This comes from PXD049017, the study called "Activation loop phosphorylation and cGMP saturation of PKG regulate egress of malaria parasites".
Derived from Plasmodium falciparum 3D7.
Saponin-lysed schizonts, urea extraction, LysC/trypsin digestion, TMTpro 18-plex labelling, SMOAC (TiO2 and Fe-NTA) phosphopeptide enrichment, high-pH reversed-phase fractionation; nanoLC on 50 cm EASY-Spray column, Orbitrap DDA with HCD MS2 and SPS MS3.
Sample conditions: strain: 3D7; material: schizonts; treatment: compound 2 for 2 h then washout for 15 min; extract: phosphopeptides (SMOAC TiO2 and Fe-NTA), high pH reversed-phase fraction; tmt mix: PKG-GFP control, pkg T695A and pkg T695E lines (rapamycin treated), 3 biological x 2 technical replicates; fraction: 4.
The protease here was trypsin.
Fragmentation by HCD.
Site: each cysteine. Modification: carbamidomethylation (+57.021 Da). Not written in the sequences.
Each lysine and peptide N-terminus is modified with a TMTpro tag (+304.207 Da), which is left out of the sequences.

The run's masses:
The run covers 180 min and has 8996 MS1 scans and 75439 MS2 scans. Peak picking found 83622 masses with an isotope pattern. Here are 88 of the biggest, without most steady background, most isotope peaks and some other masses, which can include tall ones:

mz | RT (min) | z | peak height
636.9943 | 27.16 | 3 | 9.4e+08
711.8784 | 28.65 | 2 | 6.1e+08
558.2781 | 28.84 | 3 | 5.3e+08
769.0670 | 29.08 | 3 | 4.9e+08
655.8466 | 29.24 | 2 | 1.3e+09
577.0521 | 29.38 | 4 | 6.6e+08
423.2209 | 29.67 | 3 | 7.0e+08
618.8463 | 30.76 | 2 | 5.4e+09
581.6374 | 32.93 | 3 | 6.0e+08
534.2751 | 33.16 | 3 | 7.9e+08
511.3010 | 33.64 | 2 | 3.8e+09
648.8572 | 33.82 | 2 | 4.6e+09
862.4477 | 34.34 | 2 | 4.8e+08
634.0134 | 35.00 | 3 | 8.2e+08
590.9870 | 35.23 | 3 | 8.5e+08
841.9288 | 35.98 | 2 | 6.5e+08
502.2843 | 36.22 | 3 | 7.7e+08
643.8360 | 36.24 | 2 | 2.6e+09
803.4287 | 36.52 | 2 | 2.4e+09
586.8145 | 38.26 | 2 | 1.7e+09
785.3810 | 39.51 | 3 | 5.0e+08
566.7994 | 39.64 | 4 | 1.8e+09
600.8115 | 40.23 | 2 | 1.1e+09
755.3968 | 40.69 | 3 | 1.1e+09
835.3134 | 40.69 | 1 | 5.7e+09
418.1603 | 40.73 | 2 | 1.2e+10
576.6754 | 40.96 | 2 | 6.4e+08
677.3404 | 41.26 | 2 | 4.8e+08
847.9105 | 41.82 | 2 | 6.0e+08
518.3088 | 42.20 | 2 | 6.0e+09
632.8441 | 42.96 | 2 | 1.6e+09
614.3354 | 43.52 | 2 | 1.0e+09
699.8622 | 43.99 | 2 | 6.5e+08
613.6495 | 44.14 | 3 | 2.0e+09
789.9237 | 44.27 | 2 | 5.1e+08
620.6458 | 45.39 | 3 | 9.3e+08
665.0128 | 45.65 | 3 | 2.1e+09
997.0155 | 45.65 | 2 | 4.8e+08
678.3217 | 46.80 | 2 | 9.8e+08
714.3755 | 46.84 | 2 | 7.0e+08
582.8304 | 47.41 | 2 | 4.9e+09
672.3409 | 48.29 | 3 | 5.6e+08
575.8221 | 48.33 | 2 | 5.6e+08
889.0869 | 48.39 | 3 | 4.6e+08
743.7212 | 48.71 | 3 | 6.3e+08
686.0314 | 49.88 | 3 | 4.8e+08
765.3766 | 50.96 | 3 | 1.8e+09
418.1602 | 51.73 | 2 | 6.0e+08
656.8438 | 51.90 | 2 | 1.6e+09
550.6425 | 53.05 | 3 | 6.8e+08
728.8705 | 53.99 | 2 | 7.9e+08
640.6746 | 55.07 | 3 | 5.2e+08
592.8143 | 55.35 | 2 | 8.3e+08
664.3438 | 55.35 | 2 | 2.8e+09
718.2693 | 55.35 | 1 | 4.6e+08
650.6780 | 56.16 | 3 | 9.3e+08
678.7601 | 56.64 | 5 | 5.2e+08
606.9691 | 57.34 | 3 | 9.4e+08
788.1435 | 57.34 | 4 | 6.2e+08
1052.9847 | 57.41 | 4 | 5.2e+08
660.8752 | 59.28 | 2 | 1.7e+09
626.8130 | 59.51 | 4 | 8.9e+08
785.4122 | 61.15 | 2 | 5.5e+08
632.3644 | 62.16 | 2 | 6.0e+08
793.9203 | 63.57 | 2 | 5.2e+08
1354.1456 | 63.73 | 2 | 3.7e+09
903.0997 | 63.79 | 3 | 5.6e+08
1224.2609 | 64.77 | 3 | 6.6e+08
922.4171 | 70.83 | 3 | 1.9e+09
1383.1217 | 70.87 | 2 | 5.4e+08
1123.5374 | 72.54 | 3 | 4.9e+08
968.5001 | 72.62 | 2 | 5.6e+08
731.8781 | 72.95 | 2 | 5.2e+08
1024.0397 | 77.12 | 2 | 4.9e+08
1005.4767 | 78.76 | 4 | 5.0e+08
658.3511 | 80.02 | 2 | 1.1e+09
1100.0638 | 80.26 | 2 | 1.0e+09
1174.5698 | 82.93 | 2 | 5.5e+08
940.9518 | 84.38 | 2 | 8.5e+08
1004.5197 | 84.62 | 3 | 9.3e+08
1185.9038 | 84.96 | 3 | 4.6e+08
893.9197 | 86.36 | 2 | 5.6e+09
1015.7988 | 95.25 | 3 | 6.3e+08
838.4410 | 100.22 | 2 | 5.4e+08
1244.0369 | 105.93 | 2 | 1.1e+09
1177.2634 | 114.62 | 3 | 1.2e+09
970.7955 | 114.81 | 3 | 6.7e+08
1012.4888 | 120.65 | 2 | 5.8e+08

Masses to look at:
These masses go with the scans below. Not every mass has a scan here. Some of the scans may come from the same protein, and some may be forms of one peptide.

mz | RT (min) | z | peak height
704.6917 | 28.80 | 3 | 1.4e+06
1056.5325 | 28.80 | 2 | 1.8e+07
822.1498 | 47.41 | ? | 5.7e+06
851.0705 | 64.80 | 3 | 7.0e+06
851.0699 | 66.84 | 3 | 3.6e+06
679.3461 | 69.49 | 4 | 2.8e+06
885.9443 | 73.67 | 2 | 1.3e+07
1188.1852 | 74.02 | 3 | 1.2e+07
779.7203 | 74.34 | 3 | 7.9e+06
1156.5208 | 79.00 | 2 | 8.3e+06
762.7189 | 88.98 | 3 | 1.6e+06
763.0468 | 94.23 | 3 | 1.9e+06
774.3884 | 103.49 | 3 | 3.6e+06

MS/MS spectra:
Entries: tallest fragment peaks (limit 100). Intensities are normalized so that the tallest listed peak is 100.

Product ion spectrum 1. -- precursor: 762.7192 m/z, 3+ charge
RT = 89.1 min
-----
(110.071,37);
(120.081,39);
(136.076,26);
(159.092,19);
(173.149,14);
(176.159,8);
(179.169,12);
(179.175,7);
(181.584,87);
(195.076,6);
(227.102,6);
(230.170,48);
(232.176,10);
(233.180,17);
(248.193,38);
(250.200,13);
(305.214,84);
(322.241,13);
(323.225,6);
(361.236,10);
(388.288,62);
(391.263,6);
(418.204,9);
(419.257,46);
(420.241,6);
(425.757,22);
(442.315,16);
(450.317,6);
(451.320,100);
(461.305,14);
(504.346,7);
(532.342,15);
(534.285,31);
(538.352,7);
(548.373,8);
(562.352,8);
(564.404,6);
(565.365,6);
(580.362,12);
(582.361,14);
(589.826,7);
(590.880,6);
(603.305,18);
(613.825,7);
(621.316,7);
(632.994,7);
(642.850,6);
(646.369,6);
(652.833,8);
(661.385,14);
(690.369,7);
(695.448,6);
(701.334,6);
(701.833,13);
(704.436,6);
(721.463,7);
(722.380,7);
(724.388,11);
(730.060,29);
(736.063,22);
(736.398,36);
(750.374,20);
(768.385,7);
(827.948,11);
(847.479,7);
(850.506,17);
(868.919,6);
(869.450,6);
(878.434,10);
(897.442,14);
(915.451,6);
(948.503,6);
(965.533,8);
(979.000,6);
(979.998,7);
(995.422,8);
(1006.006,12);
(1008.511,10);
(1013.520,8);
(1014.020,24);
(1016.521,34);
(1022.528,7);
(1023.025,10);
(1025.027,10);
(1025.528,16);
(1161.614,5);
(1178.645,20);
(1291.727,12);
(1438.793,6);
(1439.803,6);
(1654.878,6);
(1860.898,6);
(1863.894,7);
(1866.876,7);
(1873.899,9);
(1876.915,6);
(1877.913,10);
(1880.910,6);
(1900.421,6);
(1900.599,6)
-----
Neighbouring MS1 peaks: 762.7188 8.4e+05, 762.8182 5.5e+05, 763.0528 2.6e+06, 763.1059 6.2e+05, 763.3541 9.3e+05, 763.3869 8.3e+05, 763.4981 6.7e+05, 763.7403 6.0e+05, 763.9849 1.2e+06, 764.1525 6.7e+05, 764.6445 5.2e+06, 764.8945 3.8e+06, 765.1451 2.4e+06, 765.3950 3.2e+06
Labelled peaks: 451.320 = y_1, 721.463 = y_3, 361.236 = y_3++, 850.506 = y_4, 425.757 = y_4++, 965.533 = y_5, 1178.645 = y_7, 589.826 = y_7++, 1291.727 = y_8, 646.369 = y_8++, 1438.793 = y_9, 419.257 = b_1, 534.285 = b_2, 995.422 = b_5, 704.436 = y_3-NH3, 948.503 = y_5-NH3, 1161.614 = y_7-NH3, 1654.878 = y_11-H3PO4, 827.948 = y_11-H3PO4++, 603.305 = b_3-H3PO4, 750.374 = b_4-H3PO4, 897.442 = b_5-H3PO4, 391.263 = a_1, 730.060 = p-H3PO4+++, 120.081 = imm. F, 305.214 = intact tag, 1439.803 = y_9 isotope
Assignment: NDS[Phospho]FFINVDENRK (99%)

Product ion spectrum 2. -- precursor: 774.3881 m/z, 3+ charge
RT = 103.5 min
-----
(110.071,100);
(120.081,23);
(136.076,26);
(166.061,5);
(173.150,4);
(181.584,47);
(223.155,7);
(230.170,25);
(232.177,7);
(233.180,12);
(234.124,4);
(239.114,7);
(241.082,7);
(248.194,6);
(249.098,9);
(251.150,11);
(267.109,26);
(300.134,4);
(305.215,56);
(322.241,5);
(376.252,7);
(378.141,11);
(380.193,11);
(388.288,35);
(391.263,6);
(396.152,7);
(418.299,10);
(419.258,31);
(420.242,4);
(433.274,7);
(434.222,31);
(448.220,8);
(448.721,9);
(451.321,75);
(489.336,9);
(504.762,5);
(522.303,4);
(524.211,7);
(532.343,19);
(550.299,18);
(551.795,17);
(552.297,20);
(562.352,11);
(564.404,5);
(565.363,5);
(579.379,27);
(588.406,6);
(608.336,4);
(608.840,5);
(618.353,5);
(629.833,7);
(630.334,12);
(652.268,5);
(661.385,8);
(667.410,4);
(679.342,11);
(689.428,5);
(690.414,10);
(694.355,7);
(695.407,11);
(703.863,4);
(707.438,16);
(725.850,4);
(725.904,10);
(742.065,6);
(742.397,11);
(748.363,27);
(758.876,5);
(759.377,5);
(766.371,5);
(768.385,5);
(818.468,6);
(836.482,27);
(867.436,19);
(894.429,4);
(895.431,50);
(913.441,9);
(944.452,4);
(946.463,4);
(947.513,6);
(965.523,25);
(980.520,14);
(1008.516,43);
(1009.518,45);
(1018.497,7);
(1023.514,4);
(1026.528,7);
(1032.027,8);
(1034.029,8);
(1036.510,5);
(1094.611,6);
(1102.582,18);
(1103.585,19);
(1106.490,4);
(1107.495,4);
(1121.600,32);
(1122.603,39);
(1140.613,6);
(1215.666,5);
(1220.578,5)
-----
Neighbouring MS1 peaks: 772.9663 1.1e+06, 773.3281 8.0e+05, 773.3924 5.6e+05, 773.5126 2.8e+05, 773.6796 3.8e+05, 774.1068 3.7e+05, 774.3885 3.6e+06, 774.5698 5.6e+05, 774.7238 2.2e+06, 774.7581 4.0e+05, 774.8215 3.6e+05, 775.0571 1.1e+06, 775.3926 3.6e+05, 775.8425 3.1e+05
Labelled peaks: 451.321 = y_1, 579.379 = y_2, 707.438 = y_3, 836.482 = y_4, 965.523 = y_5, 1102.582 = y_6, 551.795 = y_6++, 1215.666 = y_7, 608.336 = y_7++, 419.258 = b_1, 550.299 = b_2, 679.342 = b_3, 1106.490 = b_6, 562.352 = y_2-NH3, 689.428 = y_3-H2O, 690.414 = y_3-NH3, 818.468 = y_4-H2O, 947.513 = y_5-H2O, 748.363 = b_4-H3PO4, 895.431 = b_5-H3PO4, 1008.516 = b_6-H3PO4, 1121.600 = b_7-H3PO4, 629.833 = b_8-H3PO4++, 694.355 = b_9-H3PO4++, 758.876 = b_10-H3PO4++, 391.263 = a_1, 522.303 = a_2, 768.385 = p-H2O+++, 223.155 = internal IH-CO, 239.114 = internal HE-CO, 249.098 = internal HE-H2O, 251.150 = internal IH, 267.109 = internal HE, 378.141 = internal HEE-H2O, 380.193 = internal IHE, 396.152 = internal HEE, 524.211 = internal HEEQ, 110.071 = imm. H, 120.081 = imm. F, 305.215 = intact tag, 552.297 = y_6++ isotope, 608.840 = y_7++ isotope, 759.377 = b_10-H3PO4++ isotope, 1009.518 = b_6-H3PO4 isotope, 1103.585 = y_6 isotope, 1107.495 = b_6 isotope, 1122.603 = b_7-H3PO4 isotope
Assignment: NMES[Phospho]FIIHEEQQK (99%)

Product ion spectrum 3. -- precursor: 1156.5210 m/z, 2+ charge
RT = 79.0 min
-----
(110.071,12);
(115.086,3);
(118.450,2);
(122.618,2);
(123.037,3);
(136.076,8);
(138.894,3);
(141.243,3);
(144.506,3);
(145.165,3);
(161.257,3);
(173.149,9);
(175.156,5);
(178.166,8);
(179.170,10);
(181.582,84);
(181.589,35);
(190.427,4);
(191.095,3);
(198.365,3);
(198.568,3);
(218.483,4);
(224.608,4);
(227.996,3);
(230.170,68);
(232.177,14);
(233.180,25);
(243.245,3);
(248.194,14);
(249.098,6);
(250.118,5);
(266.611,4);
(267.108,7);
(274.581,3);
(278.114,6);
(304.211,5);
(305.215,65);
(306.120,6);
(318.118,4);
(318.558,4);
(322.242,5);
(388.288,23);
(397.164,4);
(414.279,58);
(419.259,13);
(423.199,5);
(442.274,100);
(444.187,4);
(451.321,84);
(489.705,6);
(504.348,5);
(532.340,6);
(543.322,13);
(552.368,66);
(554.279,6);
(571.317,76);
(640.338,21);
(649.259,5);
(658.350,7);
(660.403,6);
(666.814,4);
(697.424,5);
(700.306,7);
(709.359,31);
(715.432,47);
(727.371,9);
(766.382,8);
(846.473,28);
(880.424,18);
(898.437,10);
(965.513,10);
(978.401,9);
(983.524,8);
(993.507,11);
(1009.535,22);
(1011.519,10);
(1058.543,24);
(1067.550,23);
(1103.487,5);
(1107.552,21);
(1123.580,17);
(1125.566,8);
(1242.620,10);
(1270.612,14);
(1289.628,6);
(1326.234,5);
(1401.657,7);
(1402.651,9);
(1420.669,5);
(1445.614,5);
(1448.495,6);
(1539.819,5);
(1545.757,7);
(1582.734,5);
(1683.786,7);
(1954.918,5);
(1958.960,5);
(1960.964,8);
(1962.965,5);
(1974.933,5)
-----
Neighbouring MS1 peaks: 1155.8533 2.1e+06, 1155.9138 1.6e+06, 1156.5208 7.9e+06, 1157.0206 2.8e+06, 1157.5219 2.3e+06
Labelled peaks: 451.321 = y_1, 552.368 = y_2, 715.432 = y_3, 846.473 = y_4, 442.274 = b_1, 571.317 = b_2, 658.350 = b_3, 697.424 = y_3-H2O, 640.338 = b_3-H2O, 727.371 = b_4-H3PO4, 898.437 = b_6-H3PO4, 978.401 = b_6-H2O, 489.705 = b_6-H2O++, 1011.519 = b_7-H3PO4, 1125.566 = b_8-H3PO4, 414.279 = a_1, 543.322 = a_2, 110.071 = imm. H, 136.076 = imm. Y, 305.215 = intact tag
Assignment: HESS[Phospho]GNLNY[Phospho]MYTK (70%) / HES[Phospho]S[Phospho]GNLNYMYTK (25%)
The doubt is over which residue is modified.

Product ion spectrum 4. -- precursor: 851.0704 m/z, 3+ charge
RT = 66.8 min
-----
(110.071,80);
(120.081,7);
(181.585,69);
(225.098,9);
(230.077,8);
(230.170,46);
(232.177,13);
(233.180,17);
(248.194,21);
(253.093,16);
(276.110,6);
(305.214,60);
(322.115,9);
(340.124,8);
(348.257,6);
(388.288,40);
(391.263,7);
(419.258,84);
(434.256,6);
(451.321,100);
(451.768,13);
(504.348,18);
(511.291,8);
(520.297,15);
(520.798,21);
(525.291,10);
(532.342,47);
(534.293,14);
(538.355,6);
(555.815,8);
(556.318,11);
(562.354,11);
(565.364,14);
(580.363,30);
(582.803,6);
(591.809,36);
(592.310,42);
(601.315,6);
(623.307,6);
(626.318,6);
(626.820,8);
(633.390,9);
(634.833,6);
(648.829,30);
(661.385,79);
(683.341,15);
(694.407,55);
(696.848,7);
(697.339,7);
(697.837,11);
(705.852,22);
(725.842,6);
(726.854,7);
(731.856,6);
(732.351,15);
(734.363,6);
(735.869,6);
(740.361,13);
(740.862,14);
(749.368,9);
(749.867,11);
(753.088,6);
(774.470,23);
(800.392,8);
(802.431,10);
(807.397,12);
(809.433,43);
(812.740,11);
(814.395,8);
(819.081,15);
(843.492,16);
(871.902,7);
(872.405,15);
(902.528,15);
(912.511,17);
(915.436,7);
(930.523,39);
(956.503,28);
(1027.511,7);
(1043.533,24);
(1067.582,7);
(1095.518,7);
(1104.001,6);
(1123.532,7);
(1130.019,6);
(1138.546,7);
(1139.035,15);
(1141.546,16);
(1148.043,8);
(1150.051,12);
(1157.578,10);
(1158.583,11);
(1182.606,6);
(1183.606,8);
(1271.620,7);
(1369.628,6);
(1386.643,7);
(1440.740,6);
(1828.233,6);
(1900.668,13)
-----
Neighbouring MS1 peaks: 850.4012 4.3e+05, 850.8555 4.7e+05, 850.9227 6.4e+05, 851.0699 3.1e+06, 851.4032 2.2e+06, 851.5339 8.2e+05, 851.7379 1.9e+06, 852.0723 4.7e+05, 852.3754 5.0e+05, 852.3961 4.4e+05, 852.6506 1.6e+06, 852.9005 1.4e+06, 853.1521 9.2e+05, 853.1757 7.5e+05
Labelled peaks: 451.321 = y_1, 580.363 = y_2, 694.407 = y_3, 809.433 = y_4, 956.503 = y_5, 1043.533 = y_6, 1157.578 = y_7, 1271.620 = y_8, 1386.643 = y_9, 419.258 = b_1, 532.342 = b_2, 661.385 = b_3, 774.470 = b_4, 562.354 = y_2-H2O, 1369.628 = y_9-NH3, 843.492 = b_5-H3PO4, 930.523 = b_6-H3PO4, 1067.582 = b_7-H3PO4, 534.293 = b_7-H3PO4++, 1182.606 = b_8-H3PO4, 591.809 = b_8-H3PO4++, 648.829 = b_9-H3PO4++, 705.852 = b_10-H3PO4++, 749.368 = b_11-H3PO4++, 391.263 = a_1, 504.348 = a_2, 633.390 = a_3, 225.098 = internal SH, 230.077 = internal DN, 253.093 = internal HD, 322.115 = internal SHD-H2O, 340.124 = internal SHD, 110.071 = imm. H, 120.081 = imm. F, 305.214 = intact tag, 592.310 = b_8-H3PO4++ isotope, 749.867 = b_11-H3PO4++ isotope, 1158.583 = y_7 isotope, 1183.606 = b_8-H3PO4 isotope
Assignment: NIELS[Phospho]SHDNNSFDNEK (85%) / NIELSS[Phospho]HDNNSFDNEK (15%)
The doubt is over which residue is modified.

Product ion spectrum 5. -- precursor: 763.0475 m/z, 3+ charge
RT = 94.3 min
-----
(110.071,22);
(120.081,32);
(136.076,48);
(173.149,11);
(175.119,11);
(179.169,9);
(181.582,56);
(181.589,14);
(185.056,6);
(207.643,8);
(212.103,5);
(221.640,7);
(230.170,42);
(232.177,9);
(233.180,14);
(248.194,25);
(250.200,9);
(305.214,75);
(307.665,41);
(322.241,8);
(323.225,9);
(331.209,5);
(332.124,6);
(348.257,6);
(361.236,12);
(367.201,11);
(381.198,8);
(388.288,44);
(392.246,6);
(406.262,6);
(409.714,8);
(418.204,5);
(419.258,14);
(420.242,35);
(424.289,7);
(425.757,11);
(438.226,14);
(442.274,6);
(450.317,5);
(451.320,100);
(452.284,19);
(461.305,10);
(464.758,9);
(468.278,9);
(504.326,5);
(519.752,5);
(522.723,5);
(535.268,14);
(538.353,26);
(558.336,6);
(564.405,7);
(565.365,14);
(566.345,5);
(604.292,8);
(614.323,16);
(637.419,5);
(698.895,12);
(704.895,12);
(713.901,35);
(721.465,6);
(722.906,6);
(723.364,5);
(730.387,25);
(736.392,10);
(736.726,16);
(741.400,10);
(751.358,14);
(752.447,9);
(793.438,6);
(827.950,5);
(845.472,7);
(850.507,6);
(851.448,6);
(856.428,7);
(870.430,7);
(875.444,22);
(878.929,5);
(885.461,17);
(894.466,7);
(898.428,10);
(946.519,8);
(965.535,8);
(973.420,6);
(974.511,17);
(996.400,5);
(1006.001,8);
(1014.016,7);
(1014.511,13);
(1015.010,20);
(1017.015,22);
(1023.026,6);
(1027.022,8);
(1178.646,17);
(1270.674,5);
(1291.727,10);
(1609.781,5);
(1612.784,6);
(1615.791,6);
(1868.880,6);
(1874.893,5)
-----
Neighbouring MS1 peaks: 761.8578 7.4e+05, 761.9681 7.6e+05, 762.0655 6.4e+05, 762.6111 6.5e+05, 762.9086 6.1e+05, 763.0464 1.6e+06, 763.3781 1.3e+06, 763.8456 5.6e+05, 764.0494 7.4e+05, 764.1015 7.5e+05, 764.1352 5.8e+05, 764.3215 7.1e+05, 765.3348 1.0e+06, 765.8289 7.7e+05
Against scan 1, the neutral mass is about 0.98 Da heavier. Shared peaks include scan 1's y_1, y_3, y_3++, y_4, y_4++, y_5, y_7 and y_8. Moved by the same mass: that scan's b_1 to 420.242, b_2 to 535.268, b_5 to 996.400.
Labelled peaks: 451.320 = y_1, 721.465 = y_3, 361.236 = y_3++, 850.507 = y_4, 425.757 = y_4++, 965.535 = y_5, 1178.646 = y_7, 1291.727 = y_8, 793.438 = y_10++, 420.242 = b_1, 535.268 = b_2, 996.400 = b_5, 827.950 = y_11-H3PO4++, 885.461 = y_12-H3PO4++, 604.292 = b_3-H3PO4, 751.358 = b_4-H3PO4, 898.428 = b_5-H3PO4, 392.246 = a_1, 730.387 = p-H3PO4+++, 120.081 = imm. F, 305.214 = intact tag
Assignment: N[Deamidated]DS[Phospho]FFINVDENRK (90%)

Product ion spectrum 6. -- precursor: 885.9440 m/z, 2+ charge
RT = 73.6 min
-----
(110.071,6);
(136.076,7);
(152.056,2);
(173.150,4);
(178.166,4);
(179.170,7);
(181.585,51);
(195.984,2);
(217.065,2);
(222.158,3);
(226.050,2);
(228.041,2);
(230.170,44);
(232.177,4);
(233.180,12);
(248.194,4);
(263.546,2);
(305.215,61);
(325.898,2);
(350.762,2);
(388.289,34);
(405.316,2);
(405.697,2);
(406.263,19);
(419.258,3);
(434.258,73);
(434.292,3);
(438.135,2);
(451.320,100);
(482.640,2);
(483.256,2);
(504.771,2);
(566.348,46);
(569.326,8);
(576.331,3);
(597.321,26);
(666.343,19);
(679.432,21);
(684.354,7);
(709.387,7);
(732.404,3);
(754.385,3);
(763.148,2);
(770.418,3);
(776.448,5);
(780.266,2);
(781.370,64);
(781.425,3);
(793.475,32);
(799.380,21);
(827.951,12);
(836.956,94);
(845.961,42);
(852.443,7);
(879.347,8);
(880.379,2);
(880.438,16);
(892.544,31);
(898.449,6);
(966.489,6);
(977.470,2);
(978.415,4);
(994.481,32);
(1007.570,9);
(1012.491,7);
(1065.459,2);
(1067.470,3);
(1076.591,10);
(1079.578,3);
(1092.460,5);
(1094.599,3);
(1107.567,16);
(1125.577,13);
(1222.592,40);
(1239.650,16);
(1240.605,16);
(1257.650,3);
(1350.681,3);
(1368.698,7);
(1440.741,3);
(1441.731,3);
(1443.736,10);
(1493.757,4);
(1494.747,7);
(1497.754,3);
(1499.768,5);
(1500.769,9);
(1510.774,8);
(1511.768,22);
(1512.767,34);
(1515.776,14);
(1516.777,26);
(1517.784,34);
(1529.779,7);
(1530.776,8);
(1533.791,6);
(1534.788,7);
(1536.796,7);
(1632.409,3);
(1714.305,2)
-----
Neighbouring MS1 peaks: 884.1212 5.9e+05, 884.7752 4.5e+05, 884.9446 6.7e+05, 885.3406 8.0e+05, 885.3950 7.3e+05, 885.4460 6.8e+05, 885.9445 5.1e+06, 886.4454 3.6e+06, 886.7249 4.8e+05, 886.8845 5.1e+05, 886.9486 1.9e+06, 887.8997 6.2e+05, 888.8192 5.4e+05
Labelled peaks: 451.320 = y_1, 566.348 = y_2, 679.432 = y_3, 793.475 = y_4, 892.544 = y_5, 1007.570 = y_6, 434.258 = b_1, 597.321 = b_2, 879.347 = b_4, 978.415 = b_5, 1092.460 = b_6, 434.292 = y_1-NH3, 776.448 = y_4-NH3, 1076.591 = y_7-H3PO4, 1239.650 = y_8-H3PO4, 666.343 = b_3-H3PO4, 781.370 = b_4-H3PO4, 880.438 = b_5-H3PO4, 994.481 = b_6-H3PO4, 1107.567 = b_7-H3PO4, 1222.592 = b_8-H3PO4, 406.263 = a_1, 569.326 = a_2, 836.956 = p-H3PO4++, 136.076 = imm. Y, 305.215 = intact tag
Assignment: EYS[Phospho]DVNIDK (99%)

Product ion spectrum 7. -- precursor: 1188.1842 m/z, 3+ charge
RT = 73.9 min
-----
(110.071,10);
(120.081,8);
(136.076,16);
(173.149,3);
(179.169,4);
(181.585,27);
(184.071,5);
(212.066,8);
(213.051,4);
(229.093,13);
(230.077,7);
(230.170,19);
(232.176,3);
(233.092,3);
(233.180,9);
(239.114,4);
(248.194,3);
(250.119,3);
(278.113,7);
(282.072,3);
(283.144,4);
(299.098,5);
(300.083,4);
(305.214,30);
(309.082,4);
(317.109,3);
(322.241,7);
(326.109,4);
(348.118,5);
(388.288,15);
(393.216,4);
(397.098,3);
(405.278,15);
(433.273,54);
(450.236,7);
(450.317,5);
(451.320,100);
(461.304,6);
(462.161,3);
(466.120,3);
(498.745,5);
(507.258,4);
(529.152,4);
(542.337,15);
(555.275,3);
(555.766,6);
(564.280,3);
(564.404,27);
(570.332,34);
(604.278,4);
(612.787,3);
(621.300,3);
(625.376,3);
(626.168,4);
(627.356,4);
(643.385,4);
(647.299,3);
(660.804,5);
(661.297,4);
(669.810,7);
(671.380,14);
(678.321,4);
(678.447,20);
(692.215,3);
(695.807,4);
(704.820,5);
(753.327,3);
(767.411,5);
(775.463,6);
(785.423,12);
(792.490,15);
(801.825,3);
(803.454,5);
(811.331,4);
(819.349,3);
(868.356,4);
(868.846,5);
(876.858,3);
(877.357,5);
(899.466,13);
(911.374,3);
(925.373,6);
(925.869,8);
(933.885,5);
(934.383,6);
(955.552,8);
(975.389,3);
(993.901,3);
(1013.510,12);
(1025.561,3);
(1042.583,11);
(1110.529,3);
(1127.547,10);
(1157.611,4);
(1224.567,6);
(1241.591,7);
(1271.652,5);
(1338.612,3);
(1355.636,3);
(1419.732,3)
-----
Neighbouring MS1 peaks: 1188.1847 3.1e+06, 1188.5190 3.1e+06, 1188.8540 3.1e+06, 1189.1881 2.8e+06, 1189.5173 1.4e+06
Labelled peaks: 451.320 = y_1, 564.404 = y_2, 678.447 = y_3, 792.490 = y_4, 955.552 = y_5, 1042.583 = y_6, 1157.611 = y_7, 1271.652 = y_8, 433.273 = b_1, 570.332 = b_2, 671.380 = b_3, 785.423 = b_4, 393.216 = b_4++, 899.466 = b_5, 450.236 = b_5++, 1013.510 = b_6, 507.258 = b_6++, 1127.547 = b_7, 564.280 = b_7++, 1241.591 = b_8, 621.300 = b_8++, 1355.636 = b_9, 678.321 = b_9++, 775.463 = y_4-NH3, 1025.561 = y_6-NH3, 767.411 = b_4-H2O, 498.745 = b_6-NH3++, 1110.529 = b_7-NH3, 555.275 = b_7-H2O++, 555.766 = b_7-NH3++, 1224.567 = b_8-NH3, 612.787 = b_8-NH3++, 1338.612 = b_9-NH3, 669.810 = b_9-NH3++, 405.278 = a_1, 542.337 = a_2, 643.385 = a_3, 229.093 = internal NN, 230.077 = internal DN, 239.114 = internal HT, 250.119 = internal NY-CO, 278.113 = internal NY, 299.098 = internal NDS-H2O, 317.109 = internal NDS, 110.071 = imm. H, 120.081 = imm. F, 136.076 = imm. Y, 305.214 = intact tag
Assignment: QHTNNNNNNS[Phospho]DDDNYFNDSYNNIK (80%) / QHTNNNNNNSDDDNY[Phospho]FNDSYNNIK (20%)
The doubt is over which residue is modified.

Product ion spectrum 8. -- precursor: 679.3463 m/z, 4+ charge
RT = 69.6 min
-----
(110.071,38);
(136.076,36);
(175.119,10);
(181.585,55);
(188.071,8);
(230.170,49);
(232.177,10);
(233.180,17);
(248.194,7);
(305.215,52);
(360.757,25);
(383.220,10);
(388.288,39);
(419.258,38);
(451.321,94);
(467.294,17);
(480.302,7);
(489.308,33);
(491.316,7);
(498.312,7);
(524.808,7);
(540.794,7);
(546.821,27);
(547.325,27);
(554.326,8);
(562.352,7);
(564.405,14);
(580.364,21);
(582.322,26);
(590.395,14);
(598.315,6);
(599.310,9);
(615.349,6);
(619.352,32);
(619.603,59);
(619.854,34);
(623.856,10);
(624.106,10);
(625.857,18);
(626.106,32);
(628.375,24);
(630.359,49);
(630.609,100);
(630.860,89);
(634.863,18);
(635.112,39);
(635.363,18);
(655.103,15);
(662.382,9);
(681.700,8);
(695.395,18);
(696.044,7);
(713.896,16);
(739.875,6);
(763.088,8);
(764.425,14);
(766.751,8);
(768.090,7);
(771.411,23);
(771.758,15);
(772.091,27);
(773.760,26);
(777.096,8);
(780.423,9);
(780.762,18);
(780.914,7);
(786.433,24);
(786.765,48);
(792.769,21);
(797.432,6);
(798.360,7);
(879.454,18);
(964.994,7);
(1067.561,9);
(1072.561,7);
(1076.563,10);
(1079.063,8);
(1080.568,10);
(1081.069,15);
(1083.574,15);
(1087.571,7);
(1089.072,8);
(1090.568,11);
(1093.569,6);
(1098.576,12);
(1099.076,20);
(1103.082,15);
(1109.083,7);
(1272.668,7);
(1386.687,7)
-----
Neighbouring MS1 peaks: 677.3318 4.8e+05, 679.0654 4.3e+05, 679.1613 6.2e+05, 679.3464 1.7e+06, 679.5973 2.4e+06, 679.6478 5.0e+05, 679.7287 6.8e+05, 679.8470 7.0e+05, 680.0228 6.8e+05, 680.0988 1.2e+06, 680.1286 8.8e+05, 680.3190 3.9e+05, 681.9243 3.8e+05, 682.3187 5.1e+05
Labelled peaks: 451.321 = y_1, 360.757 = y_3++, 419.258 = b_1, 582.322 = b_2, 590.395 = y_2-NH3, 489.308 = y_6-H3PO4++, 546.821 = y_7-H3PO4++, 764.425 = b_4-H3PO4, 879.454 = b_5-H3PO4, 713.896 = b_7-H3PO4++, 771.411 = b_8-H3PO4++, 554.326 = a_2, 136.076 = imm. Y, 305.215 = intact tag, 547.325 = y_7-H3PO4++ isotope
Assignment: NYLS[Phospho]DKDDS[Phospho]TSIRK (30%) / NYLS[Phospho]DKDDST[Phospho]SIRK (20%) / NYLS[Phospho]DKDDSTS[Phospho]IRK (15%) / anything else (35%)
The doubt is over which residue is modified.

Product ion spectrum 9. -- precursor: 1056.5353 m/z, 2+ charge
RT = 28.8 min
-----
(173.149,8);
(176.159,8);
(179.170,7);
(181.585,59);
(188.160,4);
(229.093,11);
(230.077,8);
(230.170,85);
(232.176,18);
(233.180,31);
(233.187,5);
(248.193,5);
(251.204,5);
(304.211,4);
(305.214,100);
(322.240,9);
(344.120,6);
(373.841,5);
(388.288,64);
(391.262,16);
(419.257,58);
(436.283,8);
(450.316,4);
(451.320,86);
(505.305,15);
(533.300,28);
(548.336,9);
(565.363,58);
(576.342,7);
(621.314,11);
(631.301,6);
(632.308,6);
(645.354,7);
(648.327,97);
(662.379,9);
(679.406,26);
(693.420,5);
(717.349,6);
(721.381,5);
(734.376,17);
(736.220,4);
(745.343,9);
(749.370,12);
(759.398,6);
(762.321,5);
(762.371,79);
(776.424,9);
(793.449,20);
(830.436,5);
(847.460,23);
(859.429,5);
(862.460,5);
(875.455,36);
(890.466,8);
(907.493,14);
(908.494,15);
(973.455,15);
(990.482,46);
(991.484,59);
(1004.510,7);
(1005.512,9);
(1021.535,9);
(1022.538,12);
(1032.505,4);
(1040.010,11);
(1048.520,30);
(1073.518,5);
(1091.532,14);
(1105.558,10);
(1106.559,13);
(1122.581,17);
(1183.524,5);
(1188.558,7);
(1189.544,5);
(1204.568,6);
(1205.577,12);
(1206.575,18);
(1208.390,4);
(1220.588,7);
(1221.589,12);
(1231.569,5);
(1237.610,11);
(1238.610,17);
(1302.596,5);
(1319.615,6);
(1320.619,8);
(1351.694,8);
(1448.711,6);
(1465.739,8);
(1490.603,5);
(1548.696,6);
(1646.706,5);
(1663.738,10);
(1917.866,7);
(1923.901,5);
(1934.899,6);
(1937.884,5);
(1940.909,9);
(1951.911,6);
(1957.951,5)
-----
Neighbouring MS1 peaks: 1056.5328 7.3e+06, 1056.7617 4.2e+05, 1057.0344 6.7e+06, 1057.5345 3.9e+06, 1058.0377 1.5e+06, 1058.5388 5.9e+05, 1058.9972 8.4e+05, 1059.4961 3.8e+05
Labelled peaks: 451.320 = y_1, 565.363 = y_2, 679.406 = y_3, 793.449 = y_4, 907.493 = y_5, 1021.535 = y_6, 1122.581 = y_7, 1237.610 = y_8, 419.257 = b_1, 533.300 = b_2, 648.327 = b_3, 762.371 = b_4, 875.455 = b_5, 990.482 = b_6, 1091.532 = b_7, 1205.577 = b_8, 1319.615 = b_9, 548.336 = y_2-NH3, 662.379 = y_3-NH3, 776.424 = y_4-NH3, 890.466 = y_5-NH3, 1004.510 = y_6-NH3, 1105.558 = y_7-NH3, 1220.588 = y_8-NH3, 631.301 = b_3-NH3, 745.343 = b_4-NH3, 973.455 = b_6-NH3, 1073.518 = b_7-H2O, 1302.596 = b_9-NH3, 391.262 = a_1, 505.305 = a_2, 734.376 = a_4, 847.460 = a_5, 229.093 = internal NN, 230.077 = internal ND, 344.120 = internal NDN, 305.214 = intact tag, 908.494 = y_5 isotope, 1005.512 = y_6-NH3 isotope, 1022.538 = y_6 isotope, 1106.559 = y_7-NH3 isotope, 1320.619 = b_9 isotope
Assignment: NNDNIDTNNNNNK (99%)

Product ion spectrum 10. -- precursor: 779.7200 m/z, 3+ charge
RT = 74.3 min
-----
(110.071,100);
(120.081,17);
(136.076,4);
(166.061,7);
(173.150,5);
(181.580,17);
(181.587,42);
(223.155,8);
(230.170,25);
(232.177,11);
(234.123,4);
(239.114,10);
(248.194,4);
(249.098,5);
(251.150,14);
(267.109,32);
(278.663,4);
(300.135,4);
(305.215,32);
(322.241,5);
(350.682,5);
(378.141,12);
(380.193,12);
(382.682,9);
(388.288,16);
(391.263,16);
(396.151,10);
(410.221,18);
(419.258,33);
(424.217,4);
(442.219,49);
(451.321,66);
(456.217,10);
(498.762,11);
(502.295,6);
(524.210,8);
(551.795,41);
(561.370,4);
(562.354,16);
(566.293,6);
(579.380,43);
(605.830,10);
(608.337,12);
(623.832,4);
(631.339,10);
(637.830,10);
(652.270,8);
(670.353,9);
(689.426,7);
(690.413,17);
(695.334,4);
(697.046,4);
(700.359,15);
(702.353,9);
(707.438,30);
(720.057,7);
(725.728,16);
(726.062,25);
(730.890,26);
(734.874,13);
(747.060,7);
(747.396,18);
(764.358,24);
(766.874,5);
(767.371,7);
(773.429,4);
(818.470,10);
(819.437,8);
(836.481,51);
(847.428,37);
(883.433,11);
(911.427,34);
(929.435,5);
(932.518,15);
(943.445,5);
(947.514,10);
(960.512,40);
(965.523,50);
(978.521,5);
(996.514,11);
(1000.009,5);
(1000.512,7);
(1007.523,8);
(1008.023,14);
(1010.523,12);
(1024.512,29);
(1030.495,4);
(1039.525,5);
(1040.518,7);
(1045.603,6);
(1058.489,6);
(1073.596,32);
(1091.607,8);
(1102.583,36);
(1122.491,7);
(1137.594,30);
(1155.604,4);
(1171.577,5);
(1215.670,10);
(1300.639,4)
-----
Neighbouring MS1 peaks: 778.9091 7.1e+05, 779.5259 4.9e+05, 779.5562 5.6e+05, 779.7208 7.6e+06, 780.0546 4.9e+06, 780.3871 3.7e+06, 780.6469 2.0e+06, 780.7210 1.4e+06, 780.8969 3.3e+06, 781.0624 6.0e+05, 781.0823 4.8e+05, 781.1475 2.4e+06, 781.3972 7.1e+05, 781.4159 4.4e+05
Against scan 2, this peptide measures about 16.00 Da heavier. Recurring here: that scan's y_2, y_3, y_4, y_5, y_6, y_6++, y_7 and y_7++. Shifted by that mass: scan 2's b_2 to 566.293, b_3 to 695.334, b_6 to 1122.491.
Labelled peaks: 451.321 = y_1, 579.380 = y_2, 707.438 = y_3, 836.481 = y_4, 965.523 = y_5, 1102.583 = y_6, 551.795 = y_6++, 1215.670 = y_7, 608.337 = y_7++, 419.258 = b_1, 566.293 = b_2, 695.334 = b_3, 1122.491 = b_6, 561.370 = y_2-H2O, 562.354 = y_2-NH3, 689.426 = y_3-H2O, 690.413 = y_3-NH3, 818.470 = y_4-H2O, 947.514 = y_5-H2O, 502.295 = b_2-CH4SO, 631.339 = b_3-CH4SO, 764.358 = b_4-H3PO4, 911.427 = b_5-H3PO4, 1024.512 = b_6-H3PO4, 1058.489 = b_6-CH4SO, 1137.594 = b_7-H3PO4, 1171.577 = b_7-CH4SO, 637.830 = b_8-H3PO4++, 702.353 = b_9-H3PO4++, 766.874 = b_10-H3PO4++, 391.263 = a_1, 747.060 = p-H3PO4+++, 223.155 = internal IH-CO, 239.114 = internal HE-CO, 249.098 = internal HE-H2O, 251.150 = internal IH, 267.109 = internal HE, 378.141 = internal HEE-H2O, 380.193 = internal IHE, 396.151 = internal HEE, 524.210 = internal HEEQ, 110.071 = imm. H, 120.081 = imm. F, 305.215 = intact tag, 747.396 = p-H3PO4+++ isotope, 767.371 = b_10-H3PO4++ isotope
Assignment: NM[Oxidation]ES[Phospho]FIIHEEQQK (99%)

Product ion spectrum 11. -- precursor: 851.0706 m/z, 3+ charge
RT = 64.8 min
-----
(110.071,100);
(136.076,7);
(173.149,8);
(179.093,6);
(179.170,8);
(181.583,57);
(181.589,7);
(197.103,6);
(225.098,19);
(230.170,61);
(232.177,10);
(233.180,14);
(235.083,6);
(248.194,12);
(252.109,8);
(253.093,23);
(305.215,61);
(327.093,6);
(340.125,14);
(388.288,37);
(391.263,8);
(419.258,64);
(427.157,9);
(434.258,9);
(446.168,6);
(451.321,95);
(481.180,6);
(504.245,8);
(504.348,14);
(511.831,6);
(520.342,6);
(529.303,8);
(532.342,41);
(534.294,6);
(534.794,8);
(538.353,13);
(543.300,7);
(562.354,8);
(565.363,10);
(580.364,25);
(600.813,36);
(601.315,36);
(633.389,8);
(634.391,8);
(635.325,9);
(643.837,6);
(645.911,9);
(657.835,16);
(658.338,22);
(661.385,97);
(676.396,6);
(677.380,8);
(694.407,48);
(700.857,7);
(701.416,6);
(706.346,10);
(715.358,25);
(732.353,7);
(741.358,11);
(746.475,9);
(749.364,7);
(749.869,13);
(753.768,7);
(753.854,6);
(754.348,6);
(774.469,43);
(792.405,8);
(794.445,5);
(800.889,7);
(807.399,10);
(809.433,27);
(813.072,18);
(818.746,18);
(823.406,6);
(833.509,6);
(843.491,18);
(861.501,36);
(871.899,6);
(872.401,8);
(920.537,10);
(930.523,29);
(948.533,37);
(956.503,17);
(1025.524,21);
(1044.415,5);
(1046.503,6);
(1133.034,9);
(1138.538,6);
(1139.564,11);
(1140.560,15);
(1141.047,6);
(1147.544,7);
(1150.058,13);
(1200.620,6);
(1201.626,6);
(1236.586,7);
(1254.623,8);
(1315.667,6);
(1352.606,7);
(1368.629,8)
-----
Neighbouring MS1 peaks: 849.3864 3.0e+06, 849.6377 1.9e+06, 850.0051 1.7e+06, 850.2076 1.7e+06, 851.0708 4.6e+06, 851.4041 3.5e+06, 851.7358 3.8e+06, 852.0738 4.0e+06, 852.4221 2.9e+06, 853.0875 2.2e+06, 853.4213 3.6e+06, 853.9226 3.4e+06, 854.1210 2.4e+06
Same precursor as scan 4, but 2 min earlier. A modification may sit on another residue here, which would move the fragments between the two sites. The peaks in common include that scan's b_2, b_3, b_4, y_1, y_2, y_3, y_4 and y_5.
Labelled peaks: 451.321 = y_1, 580.364 = y_2, 694.407 = y_3, 809.433 = y_4, 956.503 = y_5, 419.258 = b_1, 532.342 = b_2, 661.385 = b_3, 774.469 = b_4, 861.501 = b_5, 948.533 = b_6, 543.300 = b_7++, 1200.620 = b_8, 600.813 = b_8++, 657.835 = b_9++, 562.354 = y_2-H2O, 676.396 = y_3-H2O, 677.380 = y_3-NH3, 792.405 = y_4-NH3, 1025.524 = y_6-H3PO4, 1139.564 = y_7-H3PO4, 1368.629 = y_9-H3PO4, 843.491 = b_5-H2O, 930.523 = b_6-H2O, 534.294 = b_7-H2O++, 706.346 = b_10-NH3++, 749.364 = b_11-H3PO4++, 391.263 = a_1, 504.348 = a_2, 633.389 = a_3, 746.475 = a_4, 833.509 = a_5, 920.537 = a_6, 197.103 = internal SH-CO, 225.098 = internal SH, 253.093 = internal HD, 340.125 = internal SHD, 427.157 = internal SSHD, 481.180 = internal HDNN, 110.071 = imm. H, 305.215 = intact tag, 601.315 = b_8++ isotope, 658.338 = b_9++ isotope, 749.869 = b_11-H3PO4++ isotope, 1201.626 = b_8 isotope
Assignment: NIELSSHDNNS[Phospho]FDNEK (99%)

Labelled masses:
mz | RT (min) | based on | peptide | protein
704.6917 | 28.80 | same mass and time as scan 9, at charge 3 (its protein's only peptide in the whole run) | NNDNIDTNNNNNK | Patatin-like phospholipase, putative (A0A5K1K9G0) (rests on one peptide)
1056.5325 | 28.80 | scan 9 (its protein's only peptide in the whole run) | NNDNIDTNNNNNK | Patatin-like phospholipase, putative (A0A5K1K9G0) (rests on one peptide)
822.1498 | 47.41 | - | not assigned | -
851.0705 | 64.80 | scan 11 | NIELSSHDNNS[Phospho]FDNEK | Uncharacterized protein (Q8IJI6)
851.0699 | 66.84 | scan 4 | NIELS[Phospho]SHDNNSFDNEK (site uncertain) | Uncharacterized protein (Q8IJI6)
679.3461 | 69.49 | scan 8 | NYLS[Phospho]DKDDS[Phospho]TSIRK (only a guess) | Uncharacterized protein (Q8IJI6), if the peptide is right
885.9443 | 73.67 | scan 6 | EYS[Phospho]DVNIDK | Uncharacterized protein (Q8IJI6)
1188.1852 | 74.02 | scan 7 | QHTNNNNNNS[Phospho]DDDNYFNDSYNNIK (site uncertain) | Uncharacterized protein (Q8IJI6)
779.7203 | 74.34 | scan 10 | NM[Oxidation]ES[Phospho]FIIHEEQQK | Uncharacterized protein (Q8IJI6)
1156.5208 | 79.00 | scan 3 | HESS[Phospho]GNLNY[Phospho]MYTK (site uncertain) | Uncharacterized protein (Q8IJI6)
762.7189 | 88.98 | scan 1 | NDS[Phospho]FFINVDENRK | Uncharacterized protein (Q8IJI6)
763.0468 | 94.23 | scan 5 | N[Deamidated]DS[Phospho]FFINVDENRK | Uncharacterized protein (Q8IJI6)
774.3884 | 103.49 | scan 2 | NMES[Phospho]FIIHEEQQK | Uncharacterized protein (Q8IJI6)

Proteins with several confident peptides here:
- Scans 1, 2, 3, 4, 5, 6, 7, 10 and 11: 6 peptides of Uncharacterized protein (PF3D7_1021700, Q8IJI6). These scans cover residues 5131-5146, 5474-5482, 5760-5772, 5794-5806 and 6180-6216 of its 6934 residues. Scan 8 may belong here too.